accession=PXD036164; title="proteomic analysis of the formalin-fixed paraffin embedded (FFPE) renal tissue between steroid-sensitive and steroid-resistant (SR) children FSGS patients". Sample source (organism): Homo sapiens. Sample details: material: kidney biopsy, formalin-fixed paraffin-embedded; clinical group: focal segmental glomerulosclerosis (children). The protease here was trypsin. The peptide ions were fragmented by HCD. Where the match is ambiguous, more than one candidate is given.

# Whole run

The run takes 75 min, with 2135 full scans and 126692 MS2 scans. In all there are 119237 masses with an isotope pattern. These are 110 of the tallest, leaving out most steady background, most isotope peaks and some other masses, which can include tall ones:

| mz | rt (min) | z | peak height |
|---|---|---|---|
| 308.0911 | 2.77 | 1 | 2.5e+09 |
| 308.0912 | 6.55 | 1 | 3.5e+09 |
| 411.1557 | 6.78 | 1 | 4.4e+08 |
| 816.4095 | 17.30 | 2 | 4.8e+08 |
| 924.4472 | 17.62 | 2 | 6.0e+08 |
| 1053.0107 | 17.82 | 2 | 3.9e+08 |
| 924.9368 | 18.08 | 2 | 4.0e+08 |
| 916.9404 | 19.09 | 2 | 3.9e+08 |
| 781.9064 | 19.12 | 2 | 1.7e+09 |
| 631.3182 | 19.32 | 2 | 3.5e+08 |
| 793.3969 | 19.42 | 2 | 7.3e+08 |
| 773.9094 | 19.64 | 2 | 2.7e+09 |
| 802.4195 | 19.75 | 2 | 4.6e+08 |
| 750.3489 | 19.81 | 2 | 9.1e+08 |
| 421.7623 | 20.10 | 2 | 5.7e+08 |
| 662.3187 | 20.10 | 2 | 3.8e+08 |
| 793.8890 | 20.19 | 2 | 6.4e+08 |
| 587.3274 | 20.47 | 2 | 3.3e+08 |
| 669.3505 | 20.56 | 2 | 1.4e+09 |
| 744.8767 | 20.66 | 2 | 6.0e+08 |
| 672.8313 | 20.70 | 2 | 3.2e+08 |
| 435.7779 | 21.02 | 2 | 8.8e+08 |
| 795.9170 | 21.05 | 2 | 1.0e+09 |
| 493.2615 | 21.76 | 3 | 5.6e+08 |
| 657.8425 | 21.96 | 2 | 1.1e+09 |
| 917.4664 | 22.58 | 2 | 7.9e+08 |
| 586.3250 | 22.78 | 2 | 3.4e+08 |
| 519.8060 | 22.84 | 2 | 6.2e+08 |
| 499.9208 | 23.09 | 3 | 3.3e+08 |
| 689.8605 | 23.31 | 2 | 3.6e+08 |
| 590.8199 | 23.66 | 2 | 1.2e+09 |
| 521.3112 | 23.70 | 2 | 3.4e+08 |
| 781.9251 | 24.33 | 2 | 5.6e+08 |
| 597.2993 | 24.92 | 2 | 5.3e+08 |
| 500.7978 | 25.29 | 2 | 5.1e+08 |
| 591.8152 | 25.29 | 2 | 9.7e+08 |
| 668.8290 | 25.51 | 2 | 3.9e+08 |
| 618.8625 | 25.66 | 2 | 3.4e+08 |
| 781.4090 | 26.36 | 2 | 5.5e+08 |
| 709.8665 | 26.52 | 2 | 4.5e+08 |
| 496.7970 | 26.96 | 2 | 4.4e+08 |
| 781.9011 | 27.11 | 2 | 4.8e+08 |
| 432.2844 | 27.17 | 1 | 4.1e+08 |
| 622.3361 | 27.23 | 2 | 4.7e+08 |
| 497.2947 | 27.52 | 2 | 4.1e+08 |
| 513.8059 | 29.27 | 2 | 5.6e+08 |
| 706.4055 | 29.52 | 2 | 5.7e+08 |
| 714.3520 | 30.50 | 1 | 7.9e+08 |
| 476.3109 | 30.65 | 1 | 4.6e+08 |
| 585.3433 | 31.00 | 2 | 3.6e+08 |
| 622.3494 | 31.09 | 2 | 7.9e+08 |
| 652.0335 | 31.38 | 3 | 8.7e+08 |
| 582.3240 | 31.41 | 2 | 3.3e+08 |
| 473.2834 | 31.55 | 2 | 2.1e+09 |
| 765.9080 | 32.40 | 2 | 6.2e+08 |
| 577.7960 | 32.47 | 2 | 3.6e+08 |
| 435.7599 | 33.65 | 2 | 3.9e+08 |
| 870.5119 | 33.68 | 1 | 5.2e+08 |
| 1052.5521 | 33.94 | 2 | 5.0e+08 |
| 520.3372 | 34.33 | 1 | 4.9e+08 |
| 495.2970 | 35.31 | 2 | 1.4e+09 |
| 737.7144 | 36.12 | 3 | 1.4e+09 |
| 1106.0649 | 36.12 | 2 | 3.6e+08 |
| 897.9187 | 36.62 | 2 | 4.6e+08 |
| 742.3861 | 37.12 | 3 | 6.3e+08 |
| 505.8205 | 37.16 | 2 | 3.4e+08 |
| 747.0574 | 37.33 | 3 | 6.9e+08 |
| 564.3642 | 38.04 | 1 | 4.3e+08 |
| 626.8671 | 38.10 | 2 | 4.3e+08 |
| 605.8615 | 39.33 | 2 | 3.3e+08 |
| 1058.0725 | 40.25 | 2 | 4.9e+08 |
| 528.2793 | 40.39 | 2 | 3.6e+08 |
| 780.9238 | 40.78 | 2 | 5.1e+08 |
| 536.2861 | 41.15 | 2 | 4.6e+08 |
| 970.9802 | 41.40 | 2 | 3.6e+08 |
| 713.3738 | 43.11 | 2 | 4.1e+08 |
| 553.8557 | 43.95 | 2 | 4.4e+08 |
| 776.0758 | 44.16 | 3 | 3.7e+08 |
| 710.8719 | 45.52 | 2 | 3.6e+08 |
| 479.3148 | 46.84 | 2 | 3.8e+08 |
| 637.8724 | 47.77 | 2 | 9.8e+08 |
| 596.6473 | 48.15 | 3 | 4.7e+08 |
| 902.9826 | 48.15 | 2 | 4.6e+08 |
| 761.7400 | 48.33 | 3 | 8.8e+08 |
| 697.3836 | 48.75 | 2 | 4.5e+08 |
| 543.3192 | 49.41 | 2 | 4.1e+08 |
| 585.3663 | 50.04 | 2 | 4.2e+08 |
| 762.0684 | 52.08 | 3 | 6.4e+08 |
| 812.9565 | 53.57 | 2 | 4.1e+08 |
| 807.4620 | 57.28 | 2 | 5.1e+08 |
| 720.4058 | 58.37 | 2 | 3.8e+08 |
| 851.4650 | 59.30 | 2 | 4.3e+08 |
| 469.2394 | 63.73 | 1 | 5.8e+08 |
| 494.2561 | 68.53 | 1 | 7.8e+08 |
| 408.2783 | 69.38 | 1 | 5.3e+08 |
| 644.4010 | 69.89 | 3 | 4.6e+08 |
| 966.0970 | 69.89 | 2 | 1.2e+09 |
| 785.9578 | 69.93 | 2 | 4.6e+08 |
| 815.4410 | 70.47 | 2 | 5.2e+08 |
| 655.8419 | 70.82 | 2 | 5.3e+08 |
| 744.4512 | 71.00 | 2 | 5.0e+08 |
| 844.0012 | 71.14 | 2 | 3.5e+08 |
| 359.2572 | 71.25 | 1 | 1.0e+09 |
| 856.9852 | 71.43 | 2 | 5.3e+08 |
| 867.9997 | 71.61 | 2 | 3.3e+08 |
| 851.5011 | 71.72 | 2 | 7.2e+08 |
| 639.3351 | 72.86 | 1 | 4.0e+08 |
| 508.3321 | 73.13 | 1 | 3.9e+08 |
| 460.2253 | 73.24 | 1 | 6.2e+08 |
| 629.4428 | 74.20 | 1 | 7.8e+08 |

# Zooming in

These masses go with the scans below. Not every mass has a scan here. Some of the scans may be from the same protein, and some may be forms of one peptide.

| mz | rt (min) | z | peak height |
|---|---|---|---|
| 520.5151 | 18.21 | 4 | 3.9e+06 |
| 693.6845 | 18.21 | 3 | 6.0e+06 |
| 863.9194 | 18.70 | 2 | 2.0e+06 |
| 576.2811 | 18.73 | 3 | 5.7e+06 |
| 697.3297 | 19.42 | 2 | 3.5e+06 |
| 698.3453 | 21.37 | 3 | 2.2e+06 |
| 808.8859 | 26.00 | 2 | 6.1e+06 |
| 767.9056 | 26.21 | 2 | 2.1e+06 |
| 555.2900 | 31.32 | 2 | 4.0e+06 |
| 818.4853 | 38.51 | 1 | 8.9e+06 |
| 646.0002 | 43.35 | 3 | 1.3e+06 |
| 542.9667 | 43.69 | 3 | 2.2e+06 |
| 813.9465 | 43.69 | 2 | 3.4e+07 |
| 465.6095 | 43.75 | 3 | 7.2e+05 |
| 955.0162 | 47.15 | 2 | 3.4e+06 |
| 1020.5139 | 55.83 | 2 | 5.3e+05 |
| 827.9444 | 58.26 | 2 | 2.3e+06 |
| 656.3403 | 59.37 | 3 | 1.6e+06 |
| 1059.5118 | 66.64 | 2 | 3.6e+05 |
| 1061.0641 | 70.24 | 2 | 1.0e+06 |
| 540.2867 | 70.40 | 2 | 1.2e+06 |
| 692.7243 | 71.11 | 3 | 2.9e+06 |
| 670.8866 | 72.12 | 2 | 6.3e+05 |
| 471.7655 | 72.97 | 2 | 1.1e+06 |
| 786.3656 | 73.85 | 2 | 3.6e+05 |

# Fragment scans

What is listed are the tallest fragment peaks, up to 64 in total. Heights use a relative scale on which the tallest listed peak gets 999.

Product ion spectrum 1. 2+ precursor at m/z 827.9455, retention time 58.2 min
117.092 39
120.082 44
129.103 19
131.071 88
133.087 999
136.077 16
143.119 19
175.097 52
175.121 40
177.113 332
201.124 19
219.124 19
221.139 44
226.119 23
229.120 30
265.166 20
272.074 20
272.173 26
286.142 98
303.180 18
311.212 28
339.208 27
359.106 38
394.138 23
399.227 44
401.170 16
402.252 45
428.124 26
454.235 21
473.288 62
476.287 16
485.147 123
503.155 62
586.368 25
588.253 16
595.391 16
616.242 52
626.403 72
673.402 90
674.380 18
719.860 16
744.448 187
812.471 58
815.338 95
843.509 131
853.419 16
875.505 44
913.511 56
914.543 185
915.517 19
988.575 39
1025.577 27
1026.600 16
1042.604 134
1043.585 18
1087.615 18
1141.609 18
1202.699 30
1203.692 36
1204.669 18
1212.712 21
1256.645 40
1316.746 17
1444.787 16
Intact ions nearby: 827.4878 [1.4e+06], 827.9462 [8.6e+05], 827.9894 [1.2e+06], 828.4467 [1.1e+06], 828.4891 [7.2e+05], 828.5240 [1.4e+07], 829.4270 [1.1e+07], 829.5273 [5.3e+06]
Candidate: (fo)-TVGIDDLTGEPLIQR [uncertain]
Source protein: GTP:AMP phosphotransferase AK3, mitochondrial (AK3, Q9UIJ7), if the peptide is right
Annotated peaks: b3 (286.142), y5 (626.403), y7 (812.471), y8 (913.511), b4 (399.227), y1 (175.121), y11 (1256.645), b2 (229.120), a2 (201.124), y2 (303.180), y9 (1026.600)

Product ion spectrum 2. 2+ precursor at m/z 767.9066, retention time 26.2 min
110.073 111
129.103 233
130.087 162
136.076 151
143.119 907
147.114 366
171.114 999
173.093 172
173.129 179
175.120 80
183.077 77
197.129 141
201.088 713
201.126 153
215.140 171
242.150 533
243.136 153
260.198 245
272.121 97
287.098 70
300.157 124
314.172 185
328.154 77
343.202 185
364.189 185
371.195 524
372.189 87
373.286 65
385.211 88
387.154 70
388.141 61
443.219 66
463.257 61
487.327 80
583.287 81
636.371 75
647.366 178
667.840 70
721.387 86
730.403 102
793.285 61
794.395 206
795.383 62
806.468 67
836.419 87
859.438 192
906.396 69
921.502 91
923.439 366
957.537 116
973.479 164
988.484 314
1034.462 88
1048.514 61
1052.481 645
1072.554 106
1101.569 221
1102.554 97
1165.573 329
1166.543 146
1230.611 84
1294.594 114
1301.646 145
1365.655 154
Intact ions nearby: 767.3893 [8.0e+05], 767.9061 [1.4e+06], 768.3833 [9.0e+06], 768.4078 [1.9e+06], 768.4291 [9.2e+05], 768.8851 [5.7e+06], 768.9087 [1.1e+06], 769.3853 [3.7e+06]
Candidate: TVYVVHDGFEGLAK [probable]
Source protein: ATP-dependent 6-phosphofructokinase, liver type (PFKL, P17858)
Annotated peaks: y1 (147.114), y1-H2O (129.103), b3 (364.189), a2 (173.129), y9 (973.479), y1-NH3 (130.087), b2 (201.126), Imm-Y (136.076), Imm-H (110.073), y10 (1072.554), y8 (836.419), y7 (721.387), y12²⁺ (667.840), b4 (463.257)

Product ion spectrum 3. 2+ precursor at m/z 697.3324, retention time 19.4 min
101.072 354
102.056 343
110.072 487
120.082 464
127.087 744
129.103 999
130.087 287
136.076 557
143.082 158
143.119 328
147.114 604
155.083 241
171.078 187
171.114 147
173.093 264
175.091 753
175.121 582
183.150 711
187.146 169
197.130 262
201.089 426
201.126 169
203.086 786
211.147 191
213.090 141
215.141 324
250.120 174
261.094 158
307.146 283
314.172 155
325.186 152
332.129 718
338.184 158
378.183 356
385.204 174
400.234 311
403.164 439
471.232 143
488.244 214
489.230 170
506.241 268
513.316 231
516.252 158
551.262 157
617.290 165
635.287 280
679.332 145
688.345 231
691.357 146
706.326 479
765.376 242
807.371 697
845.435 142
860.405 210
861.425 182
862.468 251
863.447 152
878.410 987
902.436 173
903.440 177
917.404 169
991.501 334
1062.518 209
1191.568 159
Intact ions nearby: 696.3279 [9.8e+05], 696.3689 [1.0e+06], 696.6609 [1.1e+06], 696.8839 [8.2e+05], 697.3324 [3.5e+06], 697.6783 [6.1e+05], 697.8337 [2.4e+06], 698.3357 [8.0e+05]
Candidate: AMEALATAEQAC(cam)K [secure]
Source protein: Ribosome-binding protein 1 (RRBP1, Q9P2E9)
Annotated peaks: y1-H2O (129.103), y8 (878.410), b2 (203.086), a2 (175.091), b3 (332.129), y7 (807.371), y1 (147.114), y6 (706.326), b4 (403.164), y3 (378.183), Imm-Q (101.072), Imm-E (102.056), y9 (991.501), y1-NH3 (130.087), y2 (307.146), y5 (635.287), y4 (506.241), b7 (688.345), y8-H2O (860.405), y10 (1062.518), y11 (1191.568), b5 (516.252), internal-EAL (314.172)

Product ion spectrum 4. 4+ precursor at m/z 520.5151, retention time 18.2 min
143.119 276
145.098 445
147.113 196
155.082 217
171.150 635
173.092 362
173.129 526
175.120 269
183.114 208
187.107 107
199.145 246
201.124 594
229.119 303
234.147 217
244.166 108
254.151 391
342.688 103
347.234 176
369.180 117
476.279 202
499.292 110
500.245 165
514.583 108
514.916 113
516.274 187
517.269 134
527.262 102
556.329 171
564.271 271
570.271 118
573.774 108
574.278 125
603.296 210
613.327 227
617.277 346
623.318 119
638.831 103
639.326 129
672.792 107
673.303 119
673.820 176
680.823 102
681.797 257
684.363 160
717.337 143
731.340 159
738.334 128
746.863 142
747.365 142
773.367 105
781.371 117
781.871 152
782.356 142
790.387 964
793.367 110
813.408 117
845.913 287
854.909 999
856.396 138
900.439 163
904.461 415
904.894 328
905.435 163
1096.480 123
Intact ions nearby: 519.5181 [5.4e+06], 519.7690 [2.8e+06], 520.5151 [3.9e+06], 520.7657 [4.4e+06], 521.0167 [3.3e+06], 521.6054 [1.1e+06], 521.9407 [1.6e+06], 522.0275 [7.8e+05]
Candidate: ATVVESSEK(me)AYSEAHEISK [favoured]
Source protein: 14-3-3 protein gamma (YWHAG, P61981), if the peptide is right
Annotated peaks: y15²⁺ (854.909), y14²⁺ (790.387), internal-VV-CO (171.150), internal-TV (201.124), internal-TV-CO (173.129), a2 (145.098), b3-H2O (254.151), b2 (173.092), internal-VE (229.119), y15-H2O²⁺ (845.913), internal-VV (199.145), y5 (613.327), y2 (234.147), b2-H2O (155.082), y16³⁺ (603.296), internal-TV-H2O (183.114), y4 (476.279), y1 (147.113), y3 (347.234), b10-NH3²⁺ (500.245), y8 (900.439), y6 (684.363), y14-NH3²⁺ (781.871), y13²⁺ (746.863), y13²⁺ 13C (747.365), y15³⁺ (570.271), y7 (813.408), y14-H2O²⁺ (781.371), b15-H2O²⁺ (793.367), a3 (244.166), y6²⁺ (342.688), y11²⁺ (638.831), y14³⁺ (527.262)

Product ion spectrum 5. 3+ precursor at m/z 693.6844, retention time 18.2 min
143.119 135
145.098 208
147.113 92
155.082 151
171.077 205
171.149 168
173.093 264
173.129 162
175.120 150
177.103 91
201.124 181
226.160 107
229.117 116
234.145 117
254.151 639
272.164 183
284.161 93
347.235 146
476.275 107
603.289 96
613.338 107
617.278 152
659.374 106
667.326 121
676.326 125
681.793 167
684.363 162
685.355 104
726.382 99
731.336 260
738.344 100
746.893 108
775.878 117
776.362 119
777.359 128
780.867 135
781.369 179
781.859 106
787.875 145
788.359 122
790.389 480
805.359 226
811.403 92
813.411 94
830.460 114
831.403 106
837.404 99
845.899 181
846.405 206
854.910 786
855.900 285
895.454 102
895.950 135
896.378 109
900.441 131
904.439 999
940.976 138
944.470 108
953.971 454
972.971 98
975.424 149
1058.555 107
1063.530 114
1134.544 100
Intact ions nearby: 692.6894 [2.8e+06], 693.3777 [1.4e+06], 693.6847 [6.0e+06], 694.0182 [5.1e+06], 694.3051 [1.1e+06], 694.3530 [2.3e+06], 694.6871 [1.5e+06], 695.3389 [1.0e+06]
Candidate: ATVVESSEK(me)AYSEAHEISK [uncertain]; else ATVVESSE(me)KAYSEAHEISK [outside chance]
Same sequence; the site is what is uncertain.
Source protein: 14-3-3 protein gamma (YWHAG, P61981)
Annotated peaks, assuming the first: y16²⁺ (904.439), y15²⁺ (854.910), b3-H2O (254.151), y14²⁺ (790.389), y17²⁺ (953.971), b2 (173.093), a2 (145.098), y15-NH3²⁺ (846.405), b3 (272.164), internal-TV (201.124), y15-H2O²⁺ (845.899), y14-H2O²⁺ (781.369), internal-TV-CO (173.129), y6 (684.363), b2-H2O (155.082), y3 (347.235), y8 (900.441), y2 (234.145), internal-VE (229.117), y4 (476.275), y5 (613.338), y14-NH3²⁺ (781.859), y13-NH3²⁺ (738.344), y10 (1134.544), y7 (813.411), y1 (147.113)

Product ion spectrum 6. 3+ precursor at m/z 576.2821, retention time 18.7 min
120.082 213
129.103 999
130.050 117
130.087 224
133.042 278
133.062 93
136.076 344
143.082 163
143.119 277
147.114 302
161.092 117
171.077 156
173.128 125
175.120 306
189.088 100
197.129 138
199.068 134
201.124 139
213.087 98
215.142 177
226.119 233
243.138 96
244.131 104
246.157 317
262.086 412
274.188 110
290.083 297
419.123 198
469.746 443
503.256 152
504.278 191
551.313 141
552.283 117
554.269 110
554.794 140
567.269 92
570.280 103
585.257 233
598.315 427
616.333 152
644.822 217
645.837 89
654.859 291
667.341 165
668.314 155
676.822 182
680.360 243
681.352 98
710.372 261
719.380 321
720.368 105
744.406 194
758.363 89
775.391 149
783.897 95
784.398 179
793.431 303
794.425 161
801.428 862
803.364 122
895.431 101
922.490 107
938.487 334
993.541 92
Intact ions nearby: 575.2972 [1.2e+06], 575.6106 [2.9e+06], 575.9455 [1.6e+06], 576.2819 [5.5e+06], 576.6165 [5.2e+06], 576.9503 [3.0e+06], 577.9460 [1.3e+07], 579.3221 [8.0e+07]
Candidate: C(cam)EELSGLHGQLQEAR [secure]
Source protein: Ribosome-binding protein 1 (RRBP1, Q9P2E9)
Annotated peaks: y7 (801.428), y8²⁺ (469.746), y11²⁺ (598.315), a2 (262.086), y8 (938.487), y13²⁺ (719.380), y2 (246.157), y1 (175.120), b2 (290.083), y12²⁺ (654.859), a1 (133.042), y13-H2O²⁺ (710.372), b3 (419.123), y6 (744.406), b12²⁺ (676.822), y7-NH3 (784.398), b12-NH3²⁺ (668.314), y5 (616.333), y4 (503.256), y14-NH3²⁺ (775.391), y10²⁺ (554.794), internal-LS (201.124), internal-LS-CO (173.128), prec-H2O³⁺ (570.280), y14²⁺ (783.897)

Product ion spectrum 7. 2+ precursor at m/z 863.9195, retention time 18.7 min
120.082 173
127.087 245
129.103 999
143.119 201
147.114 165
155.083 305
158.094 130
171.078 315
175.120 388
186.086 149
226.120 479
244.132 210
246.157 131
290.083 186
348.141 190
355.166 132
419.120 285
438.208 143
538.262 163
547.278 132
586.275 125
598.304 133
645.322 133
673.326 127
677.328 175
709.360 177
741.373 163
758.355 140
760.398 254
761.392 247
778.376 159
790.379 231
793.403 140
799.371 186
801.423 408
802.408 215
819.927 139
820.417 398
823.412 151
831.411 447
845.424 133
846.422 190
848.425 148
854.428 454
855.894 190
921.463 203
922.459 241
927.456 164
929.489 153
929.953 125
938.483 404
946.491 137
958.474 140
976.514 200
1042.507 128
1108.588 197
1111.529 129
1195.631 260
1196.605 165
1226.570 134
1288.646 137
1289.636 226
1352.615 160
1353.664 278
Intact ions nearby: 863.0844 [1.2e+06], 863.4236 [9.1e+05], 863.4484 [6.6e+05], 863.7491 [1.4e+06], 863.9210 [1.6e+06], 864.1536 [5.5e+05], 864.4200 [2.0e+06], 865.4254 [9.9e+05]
The same neutral mass as scan 6, at another charge and at about the same time. Recurring here: that scan's b2, b3, y1, y2, y7, y8 and y11²⁺.
Candidate: C(cam)EELSGLHGQLQEAR [secure]
Source protein: Ribosome-binding protein 1 (RRBP1, Q9P2E9)
Annotated peaks: y7 (801.423), y8 (938.483), y1 (175.120), b3 (419.120), y11 (1195.631), y8-NH3 (921.463), y10 (1108.588), b2 (290.083), b12 (1352.615), y11²⁺ (598.304), y2 (246.157), y1-NH3 (158.094)

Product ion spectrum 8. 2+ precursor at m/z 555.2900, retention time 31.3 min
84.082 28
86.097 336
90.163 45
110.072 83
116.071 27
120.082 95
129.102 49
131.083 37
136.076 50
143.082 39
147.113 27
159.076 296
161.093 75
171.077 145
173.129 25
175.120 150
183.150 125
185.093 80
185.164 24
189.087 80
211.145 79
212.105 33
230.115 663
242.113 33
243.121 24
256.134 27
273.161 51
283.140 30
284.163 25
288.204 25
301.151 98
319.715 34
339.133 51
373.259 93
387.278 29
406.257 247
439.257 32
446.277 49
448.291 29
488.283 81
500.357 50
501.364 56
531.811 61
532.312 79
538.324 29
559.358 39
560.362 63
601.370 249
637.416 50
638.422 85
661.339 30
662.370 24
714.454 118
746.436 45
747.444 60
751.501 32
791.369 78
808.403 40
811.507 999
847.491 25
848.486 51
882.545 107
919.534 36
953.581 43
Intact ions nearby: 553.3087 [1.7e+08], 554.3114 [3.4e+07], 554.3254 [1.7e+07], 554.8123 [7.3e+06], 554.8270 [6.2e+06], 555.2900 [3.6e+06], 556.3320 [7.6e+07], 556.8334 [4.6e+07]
Candidate: TSIFWNDVK [secure]
Source protein: Eukaryotic translation initiation factor 3 subunit B (EIF3B, P55884)
Annotated peaks: Imm-L/I (86.097), b2-H2O (171.077), Imm-F (120.082), b2 (189.087), y6-NH3 (791.369), a2 (161.093), y1-H2O (129.102), y6 (808.403), y5 (661.339), Imm-K-NH3 (84.082), y1 (147.113), b3-H2O (284.163)

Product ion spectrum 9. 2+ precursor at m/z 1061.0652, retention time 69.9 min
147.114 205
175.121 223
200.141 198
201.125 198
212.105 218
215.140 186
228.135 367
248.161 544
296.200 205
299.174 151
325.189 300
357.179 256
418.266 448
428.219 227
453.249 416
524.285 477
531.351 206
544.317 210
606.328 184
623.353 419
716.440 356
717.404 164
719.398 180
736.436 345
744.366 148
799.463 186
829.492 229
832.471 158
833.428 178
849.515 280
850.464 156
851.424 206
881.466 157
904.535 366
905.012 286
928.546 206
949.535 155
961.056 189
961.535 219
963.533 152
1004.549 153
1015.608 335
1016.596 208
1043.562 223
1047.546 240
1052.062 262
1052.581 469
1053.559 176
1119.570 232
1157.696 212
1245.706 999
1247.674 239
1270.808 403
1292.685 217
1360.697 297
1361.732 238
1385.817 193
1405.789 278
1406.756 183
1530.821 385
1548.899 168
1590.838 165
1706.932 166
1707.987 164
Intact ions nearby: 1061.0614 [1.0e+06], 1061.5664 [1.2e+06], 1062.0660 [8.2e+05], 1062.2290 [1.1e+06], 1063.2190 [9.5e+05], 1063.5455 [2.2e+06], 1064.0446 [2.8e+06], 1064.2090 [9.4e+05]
Candidate: NLEAYGLDPYSVAAILQQR [secure]
Source protein: Eukaryotic translation initiation factor 2D (EIF2D, P41214)
Annotated peaks: y11 (1245.706), y11²⁺ (623.353), y14 (1530.821), b2 (228.135), y12 (1360.697), prec-H2O²⁺ (1052.062), b3 (357.179), b4 (428.219), y1 (175.121), y4 (544.317), a2 (200.141), y7 (799.463), b7-NH3 (744.366)

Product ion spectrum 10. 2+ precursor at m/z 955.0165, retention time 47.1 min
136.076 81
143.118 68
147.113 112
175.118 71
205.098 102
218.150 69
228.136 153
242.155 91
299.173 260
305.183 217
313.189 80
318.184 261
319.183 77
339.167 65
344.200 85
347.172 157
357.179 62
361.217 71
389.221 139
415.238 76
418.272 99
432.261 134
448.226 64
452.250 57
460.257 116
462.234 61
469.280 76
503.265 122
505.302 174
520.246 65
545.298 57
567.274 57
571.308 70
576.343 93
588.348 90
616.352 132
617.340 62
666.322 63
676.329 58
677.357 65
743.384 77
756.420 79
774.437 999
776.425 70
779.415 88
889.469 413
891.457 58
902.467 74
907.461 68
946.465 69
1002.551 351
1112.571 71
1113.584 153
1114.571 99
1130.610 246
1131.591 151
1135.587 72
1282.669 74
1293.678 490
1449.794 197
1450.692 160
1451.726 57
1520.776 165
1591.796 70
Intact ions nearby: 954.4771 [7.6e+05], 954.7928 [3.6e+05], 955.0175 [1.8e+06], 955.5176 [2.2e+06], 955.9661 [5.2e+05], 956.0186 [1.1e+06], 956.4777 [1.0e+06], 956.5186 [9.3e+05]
Candidate: FGIAAK(fo)YQLDPTASISAK [probable]
Source protein: Non-selective voltage-gated ion channel VDAC2 (VDAC2, P45880)
Annotated peaks: y8 (774.437), y12 (1293.678), y9 (889.469), y10 (1002.551), b3 (318.184), internal-AAK(fo) (299.173), y11 (1130.610), y3 (305.183), y5 (505.302), internal-AK(fo) (228.136), y11-NH3 (1113.584), b4 (389.221), a5 (432.261), b6 (616.352), b5 (460.257), y1 (147.113), b2 (205.098), y4 (418.272), y6 (576.343), b7 (779.415), Imm-Y (136.076), internal-GIAA (313.189), y8-H2O (756.420), b10 (1135.587), y2 (218.150), b8 (907.461), internal-YQLD (520.246), internal-QLD (357.179), internal-AAK(fo)Y (462.234)

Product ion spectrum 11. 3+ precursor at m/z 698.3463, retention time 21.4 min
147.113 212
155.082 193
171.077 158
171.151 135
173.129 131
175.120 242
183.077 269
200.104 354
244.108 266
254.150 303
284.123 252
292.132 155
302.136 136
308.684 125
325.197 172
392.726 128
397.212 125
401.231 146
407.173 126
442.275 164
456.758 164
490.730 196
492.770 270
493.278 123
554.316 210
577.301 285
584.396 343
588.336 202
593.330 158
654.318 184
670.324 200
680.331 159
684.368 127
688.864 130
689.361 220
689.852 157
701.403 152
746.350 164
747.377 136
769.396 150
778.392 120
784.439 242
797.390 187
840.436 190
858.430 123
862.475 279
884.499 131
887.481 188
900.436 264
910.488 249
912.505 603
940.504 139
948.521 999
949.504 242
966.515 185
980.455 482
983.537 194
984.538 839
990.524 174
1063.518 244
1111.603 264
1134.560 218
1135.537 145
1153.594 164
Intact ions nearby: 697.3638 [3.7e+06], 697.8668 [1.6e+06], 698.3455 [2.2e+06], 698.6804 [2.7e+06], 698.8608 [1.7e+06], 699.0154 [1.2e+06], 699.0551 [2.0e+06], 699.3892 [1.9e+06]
Candidate: ATVVESSEK(fo)AYSEAHEISK [outside chance]
Source protein: 14-3-3 protein gamma (YWHAG, P61981), if the peptide is right
Annotated peaks: b3-H2O (254.150), y8 (900.436), y9 (1063.518), y10 (1134.560), y1 (147.113), b2-H2O (155.082), y6 (684.368)

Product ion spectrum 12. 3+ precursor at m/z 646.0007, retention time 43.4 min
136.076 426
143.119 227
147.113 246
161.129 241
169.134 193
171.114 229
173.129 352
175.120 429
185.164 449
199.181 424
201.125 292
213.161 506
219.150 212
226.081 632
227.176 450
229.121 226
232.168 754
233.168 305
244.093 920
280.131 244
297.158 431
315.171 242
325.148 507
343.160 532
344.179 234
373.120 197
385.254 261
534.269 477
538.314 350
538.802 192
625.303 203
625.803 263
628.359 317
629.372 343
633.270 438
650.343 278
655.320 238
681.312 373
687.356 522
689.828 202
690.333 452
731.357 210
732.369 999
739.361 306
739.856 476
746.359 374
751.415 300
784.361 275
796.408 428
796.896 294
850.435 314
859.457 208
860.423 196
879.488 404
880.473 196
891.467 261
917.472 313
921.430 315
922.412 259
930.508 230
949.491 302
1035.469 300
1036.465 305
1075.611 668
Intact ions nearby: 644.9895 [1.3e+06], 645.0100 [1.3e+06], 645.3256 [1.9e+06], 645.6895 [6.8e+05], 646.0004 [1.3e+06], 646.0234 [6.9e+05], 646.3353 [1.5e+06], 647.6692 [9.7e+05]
Candidate: (fo)-TNVLGHLQQGGAPTPFDR [uncertain]
Source protein: ATP-dependent 6-phosphofructokinase, liver type (PFKL, P17858), if the peptide is right
Annotated peaks: y6 (732.369), b2 (244.093), b2-H2O (226.081), b3 (343.160), b3-H2O (325.148), y4 (534.269), y1 (175.120), b8 (891.467), a3 (315.171), y8 (860.423)

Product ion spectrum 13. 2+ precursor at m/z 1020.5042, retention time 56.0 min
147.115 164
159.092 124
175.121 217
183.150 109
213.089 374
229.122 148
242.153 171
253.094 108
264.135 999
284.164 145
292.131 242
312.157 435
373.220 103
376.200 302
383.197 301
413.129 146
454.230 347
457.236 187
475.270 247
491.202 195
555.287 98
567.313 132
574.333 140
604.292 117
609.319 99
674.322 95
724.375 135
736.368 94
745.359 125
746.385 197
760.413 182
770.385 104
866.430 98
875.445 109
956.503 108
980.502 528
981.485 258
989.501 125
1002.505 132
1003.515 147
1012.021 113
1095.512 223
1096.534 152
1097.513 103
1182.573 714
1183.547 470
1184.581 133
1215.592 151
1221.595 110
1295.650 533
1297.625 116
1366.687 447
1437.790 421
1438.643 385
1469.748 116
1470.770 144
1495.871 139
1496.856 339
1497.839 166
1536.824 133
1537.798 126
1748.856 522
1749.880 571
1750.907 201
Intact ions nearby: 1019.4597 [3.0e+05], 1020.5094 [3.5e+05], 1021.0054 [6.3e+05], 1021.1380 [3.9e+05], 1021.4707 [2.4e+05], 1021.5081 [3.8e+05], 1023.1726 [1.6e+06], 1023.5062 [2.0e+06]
Candidate: (cam)-AYPDVAALSDGYWVVSNR [favoured]
Source protein: Tripeptidyl-peptidase 1 (TPP1, O14773), if the peptide is right
Annotated peaks: a2 (264.135), y10 (1182.573), y11 (1295.650), y8 (980.502), y16 (1748.856), y12 (1366.687), internal-PDV (312.157), internal-PDVAA (454.230), y3 (376.200), internal-PDVA (383.197), y4 (475.270), b2 (292.131), y9 (1095.512), y1 (175.121), y6 (760.413), internal-VAA (242.153), y5 (574.333), y14 (1536.824), b7 (745.359), Imm-W (159.092), y16-NH3²⁺ (866.430), b6 (674.322)

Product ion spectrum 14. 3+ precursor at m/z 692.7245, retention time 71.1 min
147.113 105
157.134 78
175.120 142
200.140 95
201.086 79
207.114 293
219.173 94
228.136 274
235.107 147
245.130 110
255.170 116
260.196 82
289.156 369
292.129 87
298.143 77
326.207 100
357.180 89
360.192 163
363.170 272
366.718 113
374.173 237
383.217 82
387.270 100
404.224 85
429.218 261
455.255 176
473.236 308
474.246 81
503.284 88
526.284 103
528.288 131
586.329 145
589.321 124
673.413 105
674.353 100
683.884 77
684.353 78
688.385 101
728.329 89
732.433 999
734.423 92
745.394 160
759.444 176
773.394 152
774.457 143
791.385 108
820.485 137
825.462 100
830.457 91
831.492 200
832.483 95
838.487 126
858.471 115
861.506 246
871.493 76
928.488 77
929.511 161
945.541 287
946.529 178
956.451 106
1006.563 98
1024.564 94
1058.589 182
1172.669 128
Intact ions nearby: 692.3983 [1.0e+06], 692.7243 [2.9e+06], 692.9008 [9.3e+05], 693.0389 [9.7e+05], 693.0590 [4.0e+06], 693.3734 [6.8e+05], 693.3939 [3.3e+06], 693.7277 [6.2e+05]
Candidate: AYQIDTVINLNVPFEVIK [secure]
Source protein: GTP:AMP phosphotransferase AK3, mitochondrial (AK3, Q9UIJ7)
Annotated peaks: y6 (732.433), internal-VPFE (473.236), a2 (207.114), y8 (945.541), b3 (363.170), internal-PFE (374.173), y7 (831.492), b7-H2O (773.394), b2 (235.107), y10 (1172.669), y6²⁺ (366.718), b7 (791.385), y1 (147.113), y13-H2O²⁺ (734.423), internal-QID (357.180), y2 (260.196)

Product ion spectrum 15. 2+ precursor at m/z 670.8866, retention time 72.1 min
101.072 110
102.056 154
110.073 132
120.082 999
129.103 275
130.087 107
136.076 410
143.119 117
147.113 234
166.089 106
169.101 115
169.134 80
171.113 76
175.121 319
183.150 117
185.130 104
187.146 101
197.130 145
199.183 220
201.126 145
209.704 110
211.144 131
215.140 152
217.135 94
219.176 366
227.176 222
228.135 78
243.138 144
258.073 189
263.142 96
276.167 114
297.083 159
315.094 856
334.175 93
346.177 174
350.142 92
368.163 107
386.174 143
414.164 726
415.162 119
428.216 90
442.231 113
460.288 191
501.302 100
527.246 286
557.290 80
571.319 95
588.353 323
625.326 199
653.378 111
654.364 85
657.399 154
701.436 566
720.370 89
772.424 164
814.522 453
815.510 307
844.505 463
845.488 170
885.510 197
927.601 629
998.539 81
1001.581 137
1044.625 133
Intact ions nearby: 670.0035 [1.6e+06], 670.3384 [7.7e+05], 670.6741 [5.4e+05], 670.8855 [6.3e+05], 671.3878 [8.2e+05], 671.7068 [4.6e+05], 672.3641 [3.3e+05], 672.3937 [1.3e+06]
Candidate: (fo)-NDGVLLLQALTR [probable]
Source protein: General vesicular transport factor p115 (USO1, O60763)
Annotated peaks: b3 (315.094), b4 (414.164), y8 (927.601), y6 (701.436), y7 (814.522), y5 (588.353), y1 (175.121), b5 (527.246), y4 (460.288), b2 (258.073), b3-H2O (297.083), y2 (276.167), Imm-Q (101.072), y5-NH3 (571.319)

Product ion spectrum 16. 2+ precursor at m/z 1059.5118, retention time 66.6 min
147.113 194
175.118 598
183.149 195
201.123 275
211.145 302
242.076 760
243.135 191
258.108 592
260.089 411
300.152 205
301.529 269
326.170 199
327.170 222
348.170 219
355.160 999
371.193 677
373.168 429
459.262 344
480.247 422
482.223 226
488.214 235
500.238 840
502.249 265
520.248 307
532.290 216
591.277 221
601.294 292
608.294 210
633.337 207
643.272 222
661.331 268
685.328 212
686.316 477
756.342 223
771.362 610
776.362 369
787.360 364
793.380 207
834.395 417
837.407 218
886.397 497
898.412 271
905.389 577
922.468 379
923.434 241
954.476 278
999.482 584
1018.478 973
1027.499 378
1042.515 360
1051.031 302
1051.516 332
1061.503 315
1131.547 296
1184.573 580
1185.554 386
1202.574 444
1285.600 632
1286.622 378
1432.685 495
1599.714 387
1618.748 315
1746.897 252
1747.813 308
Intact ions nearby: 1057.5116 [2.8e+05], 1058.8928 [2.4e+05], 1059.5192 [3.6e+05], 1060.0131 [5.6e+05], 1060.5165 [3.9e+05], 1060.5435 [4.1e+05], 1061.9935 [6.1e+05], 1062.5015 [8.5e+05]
Candidate: (fo)-TQLEWTEAILEDEQTQR [probable]
Source protein: Ribosome-binding protein 1 (RRBP1, Q9P2E9)
Annotated peaks: y8 (1018.478), b4 (500.238), b3 (371.193), y1 (175.118), b2 (258.108), y10-H2O (1184.573), y7 (905.389), y12 (1432.685), b5 (686.316), y10-NH3 (1185.554), y6 (776.362), b6 (787.360), y13 (1618.748), y14 (1747.813), y9 (1131.547), b7-H2O (898.412), y5 (661.331), internal-WTEA (488.214), b4-H2O (482.223), y4 (532.290)

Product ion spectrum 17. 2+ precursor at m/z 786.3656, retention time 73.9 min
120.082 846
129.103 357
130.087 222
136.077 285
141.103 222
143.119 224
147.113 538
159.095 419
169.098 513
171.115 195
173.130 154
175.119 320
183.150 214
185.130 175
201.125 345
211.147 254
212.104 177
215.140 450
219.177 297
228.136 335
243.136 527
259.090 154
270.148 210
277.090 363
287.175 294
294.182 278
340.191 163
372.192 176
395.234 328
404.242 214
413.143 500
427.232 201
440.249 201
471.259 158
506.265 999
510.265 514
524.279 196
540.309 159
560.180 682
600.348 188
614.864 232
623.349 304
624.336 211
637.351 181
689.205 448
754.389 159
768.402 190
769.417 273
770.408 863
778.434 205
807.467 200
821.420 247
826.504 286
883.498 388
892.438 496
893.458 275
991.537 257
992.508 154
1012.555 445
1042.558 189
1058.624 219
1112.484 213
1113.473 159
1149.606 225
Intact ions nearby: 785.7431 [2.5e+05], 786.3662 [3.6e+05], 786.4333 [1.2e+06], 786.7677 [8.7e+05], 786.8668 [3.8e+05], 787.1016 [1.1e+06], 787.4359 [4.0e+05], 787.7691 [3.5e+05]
Candidate: (pyro)-QDWM(ox)ELFIDTFK [secure]
Source protein: Isoform 2C2A of Collagen alpha-2(VI) chain (COL6A2, P12110-2)
Annotated peaks: y6 (770.408), Imm-F (120.082), b4 (560.180), y1 (147.113), y4 (510.265), b3 (413.143), y8 (1012.555), Imm-W (159.095), y7 (883.498), y1-H2O (129.103), y3 (395.234), y5 (623.349), y2 (294.182), y1-NH3 (130.087)

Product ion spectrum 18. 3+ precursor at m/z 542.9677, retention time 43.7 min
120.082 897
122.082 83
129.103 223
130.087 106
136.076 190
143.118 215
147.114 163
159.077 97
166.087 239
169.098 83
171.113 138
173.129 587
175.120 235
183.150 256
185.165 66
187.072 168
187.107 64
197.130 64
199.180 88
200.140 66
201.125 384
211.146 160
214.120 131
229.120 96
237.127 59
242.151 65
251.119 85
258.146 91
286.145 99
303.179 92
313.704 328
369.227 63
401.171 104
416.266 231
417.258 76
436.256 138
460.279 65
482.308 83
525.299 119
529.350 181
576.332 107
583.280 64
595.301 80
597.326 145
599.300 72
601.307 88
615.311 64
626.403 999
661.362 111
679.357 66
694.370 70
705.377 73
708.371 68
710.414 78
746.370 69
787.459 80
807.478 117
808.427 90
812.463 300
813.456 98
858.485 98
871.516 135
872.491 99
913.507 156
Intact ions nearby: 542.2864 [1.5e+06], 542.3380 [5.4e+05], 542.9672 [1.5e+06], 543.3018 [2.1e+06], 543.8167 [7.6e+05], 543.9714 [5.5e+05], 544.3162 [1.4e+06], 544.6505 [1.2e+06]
Candidate: TVGIDDLTGEPLIQR [secure]
Source protein: GTP:AMP phosphotransferase AK3, mitochondrial (AK3, Q9UIJ7)
Annotated peaks: y5 (626.403), a2 (173.129), b2 (201.125), y5²⁺ (313.704), y7 (812.463), y1 (175.120), y3 (416.266), y4 (529.350), y8 (913.507), internal-GIDD (401.171), y2 (303.179), b3 (258.146), y13-NH3²⁺ (705.377), b6-H2O (583.280), y6-H2O²⁺ (369.227)

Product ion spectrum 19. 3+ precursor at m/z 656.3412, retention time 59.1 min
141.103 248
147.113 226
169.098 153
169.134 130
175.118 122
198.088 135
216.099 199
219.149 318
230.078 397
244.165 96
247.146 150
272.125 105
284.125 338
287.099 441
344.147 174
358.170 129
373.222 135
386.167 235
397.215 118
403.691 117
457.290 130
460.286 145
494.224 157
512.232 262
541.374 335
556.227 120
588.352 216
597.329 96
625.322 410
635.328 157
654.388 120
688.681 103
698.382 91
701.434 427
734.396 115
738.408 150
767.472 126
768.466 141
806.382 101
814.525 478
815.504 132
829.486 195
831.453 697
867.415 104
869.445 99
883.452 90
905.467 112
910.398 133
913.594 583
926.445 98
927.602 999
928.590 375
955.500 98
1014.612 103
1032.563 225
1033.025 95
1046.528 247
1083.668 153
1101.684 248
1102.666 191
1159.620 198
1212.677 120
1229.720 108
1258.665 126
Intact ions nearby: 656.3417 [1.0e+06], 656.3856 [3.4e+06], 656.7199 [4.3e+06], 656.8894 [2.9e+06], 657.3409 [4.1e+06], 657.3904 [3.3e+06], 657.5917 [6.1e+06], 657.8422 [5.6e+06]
Candidate: DDLDLHVIYDVSHNIAK [favoured]
Source protein: RNA-splicing ligase RtcB homolog (RTCB, Q9Y3I0), if the peptide is right
Annotated peaks: y9 (1046.528), y1 (147.113), y10 (1159.620), b3 (344.147), y11 (1258.665), y12²⁺ (698.382), y8 (883.452)

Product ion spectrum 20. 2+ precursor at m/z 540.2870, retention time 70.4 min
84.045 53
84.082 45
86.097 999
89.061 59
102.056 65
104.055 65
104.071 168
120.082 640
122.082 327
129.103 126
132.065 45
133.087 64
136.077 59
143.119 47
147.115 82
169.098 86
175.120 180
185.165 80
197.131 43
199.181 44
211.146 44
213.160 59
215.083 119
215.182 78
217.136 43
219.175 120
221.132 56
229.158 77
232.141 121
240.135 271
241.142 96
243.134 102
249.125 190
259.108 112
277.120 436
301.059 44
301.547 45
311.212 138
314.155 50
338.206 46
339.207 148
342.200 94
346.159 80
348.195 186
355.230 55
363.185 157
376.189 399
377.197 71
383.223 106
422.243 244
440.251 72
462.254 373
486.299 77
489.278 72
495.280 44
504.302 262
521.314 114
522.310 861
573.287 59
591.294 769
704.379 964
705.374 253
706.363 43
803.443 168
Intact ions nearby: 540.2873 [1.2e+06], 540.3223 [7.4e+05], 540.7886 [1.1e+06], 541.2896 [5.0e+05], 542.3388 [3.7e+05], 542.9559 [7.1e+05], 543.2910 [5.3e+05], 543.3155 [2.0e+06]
Candidate: (fo)-TFVLEVMGR [probable]
Source protein: ATP-dependent 6-phosphofructokinase, liver type (PFKL, P17858) (or a close relative)
Annotated peaks: Imm-L/I (86.097), y6 (704.379), y5 (591.294), Imm-F (120.082), b2 (277.120), b3 (376.189), y4 (462.254), a2 (249.125), a3 (348.195), y1 (175.120), y7 (803.443), y3 (363.185), y2 (232.141), b2-H2O (259.108), internal-LE (243.134), y3-NH3 (346.159), internal-VL-CO (185.165), b4 (489.278), Imm-M (104.055), a1 (102.056), y5-H2O (573.287), internal-VL (213.160), Imm-E-H2O (84.045)

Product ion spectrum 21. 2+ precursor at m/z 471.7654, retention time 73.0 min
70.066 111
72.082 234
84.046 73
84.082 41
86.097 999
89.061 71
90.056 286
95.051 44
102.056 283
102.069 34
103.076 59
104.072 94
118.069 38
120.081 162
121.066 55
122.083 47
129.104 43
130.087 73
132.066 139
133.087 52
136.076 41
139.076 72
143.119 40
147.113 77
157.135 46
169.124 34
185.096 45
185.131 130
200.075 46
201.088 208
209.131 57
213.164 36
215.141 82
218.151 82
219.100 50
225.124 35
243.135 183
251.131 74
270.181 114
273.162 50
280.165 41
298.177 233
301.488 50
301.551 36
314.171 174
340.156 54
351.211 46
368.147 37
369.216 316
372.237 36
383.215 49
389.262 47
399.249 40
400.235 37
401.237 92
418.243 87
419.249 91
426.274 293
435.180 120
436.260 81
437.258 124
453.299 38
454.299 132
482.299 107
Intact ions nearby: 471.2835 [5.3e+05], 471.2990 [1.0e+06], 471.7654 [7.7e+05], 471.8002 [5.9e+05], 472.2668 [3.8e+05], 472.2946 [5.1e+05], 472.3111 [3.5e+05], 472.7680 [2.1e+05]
Candidate: (fo)-VGLALELEA [probable]
Source protein: Non-selective voltage-gated ion channel VDAC2 (VDAC2, P45880)
Annotated peaks: Imm-L/I (86.097), b4 (369.216), y1 (90.056), Imm-E (102.056), Imm-V (72.082), b3 (298.177), y2-H2O (201.088), internal-LE (243.135), y3-H2O (314.171), internal-LA (185.131), a3 (270.181), b5 (482.299), internal-LE-CO (215.141), Imm-E-H2O (84.046), y2 (219.100), b4-H2O (351.211), internal-LA-CO (157.135), b2 (185.096), b3-H2O (280.165), internal-LE-H2O (225.124)

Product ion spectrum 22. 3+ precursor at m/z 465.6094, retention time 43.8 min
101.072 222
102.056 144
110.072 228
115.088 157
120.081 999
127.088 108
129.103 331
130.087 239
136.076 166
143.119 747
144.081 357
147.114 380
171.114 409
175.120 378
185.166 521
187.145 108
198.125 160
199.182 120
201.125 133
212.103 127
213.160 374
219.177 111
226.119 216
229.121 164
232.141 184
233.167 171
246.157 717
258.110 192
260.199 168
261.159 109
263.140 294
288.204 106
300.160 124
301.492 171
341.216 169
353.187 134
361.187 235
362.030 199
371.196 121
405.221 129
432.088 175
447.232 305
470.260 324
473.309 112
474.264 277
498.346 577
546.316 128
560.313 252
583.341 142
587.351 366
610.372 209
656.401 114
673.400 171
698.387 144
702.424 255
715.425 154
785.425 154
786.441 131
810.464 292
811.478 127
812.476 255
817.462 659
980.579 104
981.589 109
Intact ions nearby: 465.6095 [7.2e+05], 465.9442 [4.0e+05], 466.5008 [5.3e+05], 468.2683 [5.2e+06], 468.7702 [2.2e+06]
Candidate: IVQELPQLLDAR [secure]
Source protein: Neutral cholesterol ester hydrolase 1 (NCEH1, Q6PIU2)
Annotated peaks: y2 (246.157), a2 (185.166), y1 (175.120), b2 (213.160), y5 (587.351), b4 (470.260), y4 (474.264), y7 (812.476), y3 (361.187), Imm-Q (101.072), b3 (341.216), y4-NH3²⁺ (229.121), y6-NH3 (698.387), Imm-E (102.056), b5 (583.341), internal-QEL (371.196)

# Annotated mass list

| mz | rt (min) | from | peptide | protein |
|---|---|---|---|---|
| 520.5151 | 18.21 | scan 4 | ATVVESSEK(me)AYSEAHEISK (uncertain) | YWHAG, if the peptide is right |
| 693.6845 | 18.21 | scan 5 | ATVVESSEK(me)AYSEAHEISK (site uncertain) | YWHAG |
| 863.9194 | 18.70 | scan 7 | C(cam)EELSGLHGQLQEAR | RRBP1 |
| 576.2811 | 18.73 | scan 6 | C(cam)EELSGLHGQLQEAR | RRBP1 |
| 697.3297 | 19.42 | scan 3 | AMEALATAEQAC(cam)K | RRBP1 |
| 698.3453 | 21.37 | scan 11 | ATVVESSEK(fo)AYSEAHEISK (only a guess) | YWHAG, if the peptide is right |
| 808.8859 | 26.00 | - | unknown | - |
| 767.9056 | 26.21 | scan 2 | TVYVVHDGFEGLAK | PFKL |
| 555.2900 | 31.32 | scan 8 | TSIFWNDVK | EIF3B |
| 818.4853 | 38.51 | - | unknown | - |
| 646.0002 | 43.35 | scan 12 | (fo)-TNVLGHLQQGGAPTPFDR (only a guess) | PFKL, if the peptide is right |
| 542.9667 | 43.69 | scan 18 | TVGIDDLTGEPLIQR | AK3 |
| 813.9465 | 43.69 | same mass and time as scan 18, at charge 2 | TVGIDDLTGEPLIQR | AK3 |
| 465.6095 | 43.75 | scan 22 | IVQELPQLLDAR | NCEH1 |
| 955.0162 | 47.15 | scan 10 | FGIAAK(fo)YQLDPTASISAK | VDAC2 |
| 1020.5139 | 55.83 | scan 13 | (cam)-AYPDVAALSDGYWVVSNR (uncertain) | TPP1, if the peptide is right |
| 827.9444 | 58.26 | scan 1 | (fo)-TVGIDDLTGEPLIQR (only a guess) | AK3, if the peptide is right |
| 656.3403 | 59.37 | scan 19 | DDLDLHVIYDVSHNIAK (uncertain) | RTCB, if the peptide is right |
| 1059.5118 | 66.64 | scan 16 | (fo)-TQLEWTEAILEDEQTQR | RRBP1 |
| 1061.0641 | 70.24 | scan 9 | NLEAYGLDPYSVAAILQQR | EIF2D |
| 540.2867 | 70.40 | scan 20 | (fo)-TFVLEVMGR | PFKL (or a close relative) |
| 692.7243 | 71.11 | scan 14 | AYQIDTVINLNVPFEVIK | AK3 |
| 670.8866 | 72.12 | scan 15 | (fo)-NDGVLLLQALTR | USO1 |
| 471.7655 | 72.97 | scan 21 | (fo)-VGLALELEA | VDAC2 |
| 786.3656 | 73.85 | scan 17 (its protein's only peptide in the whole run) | (pyro)-QDWM(ox)ELFIDTFK | COL6A2 (rests on one peptide) |

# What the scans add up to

- Scans 2 and 20: 2 peptides of ATP-dependent 6-phosphofructokinase, liver type (PFKL, P17858). These scans cover residues 202-210 and 431-444 of its 780 residues. 1 of the peptides could also come from a close relative. Scan 12 may belong here too.
- Scans 3, 6, 7 and 16: 3 peptides of Ribosome-binding protein 1 (RRBP1, Q9P2E9). These scans cover residues 933-947, 1027-1039 and 1292-1308 of its 1410 residues.
- Scans 10 and 21: 2 peptides of Non-selective voltage-gated ion channel VDAC2 (VDAC2, P45880). These scans cover residues 230-247 and 286-294 of its 294 residues.
- Scans 14 and 18: 2 peptides of GTP:AMP phosphotransferase AK3, mitochondrial (AK3, Q9UIJ7). These scans cover residues 105-122 and 147-161 of its 227 residues. Scan 1 may belong here too.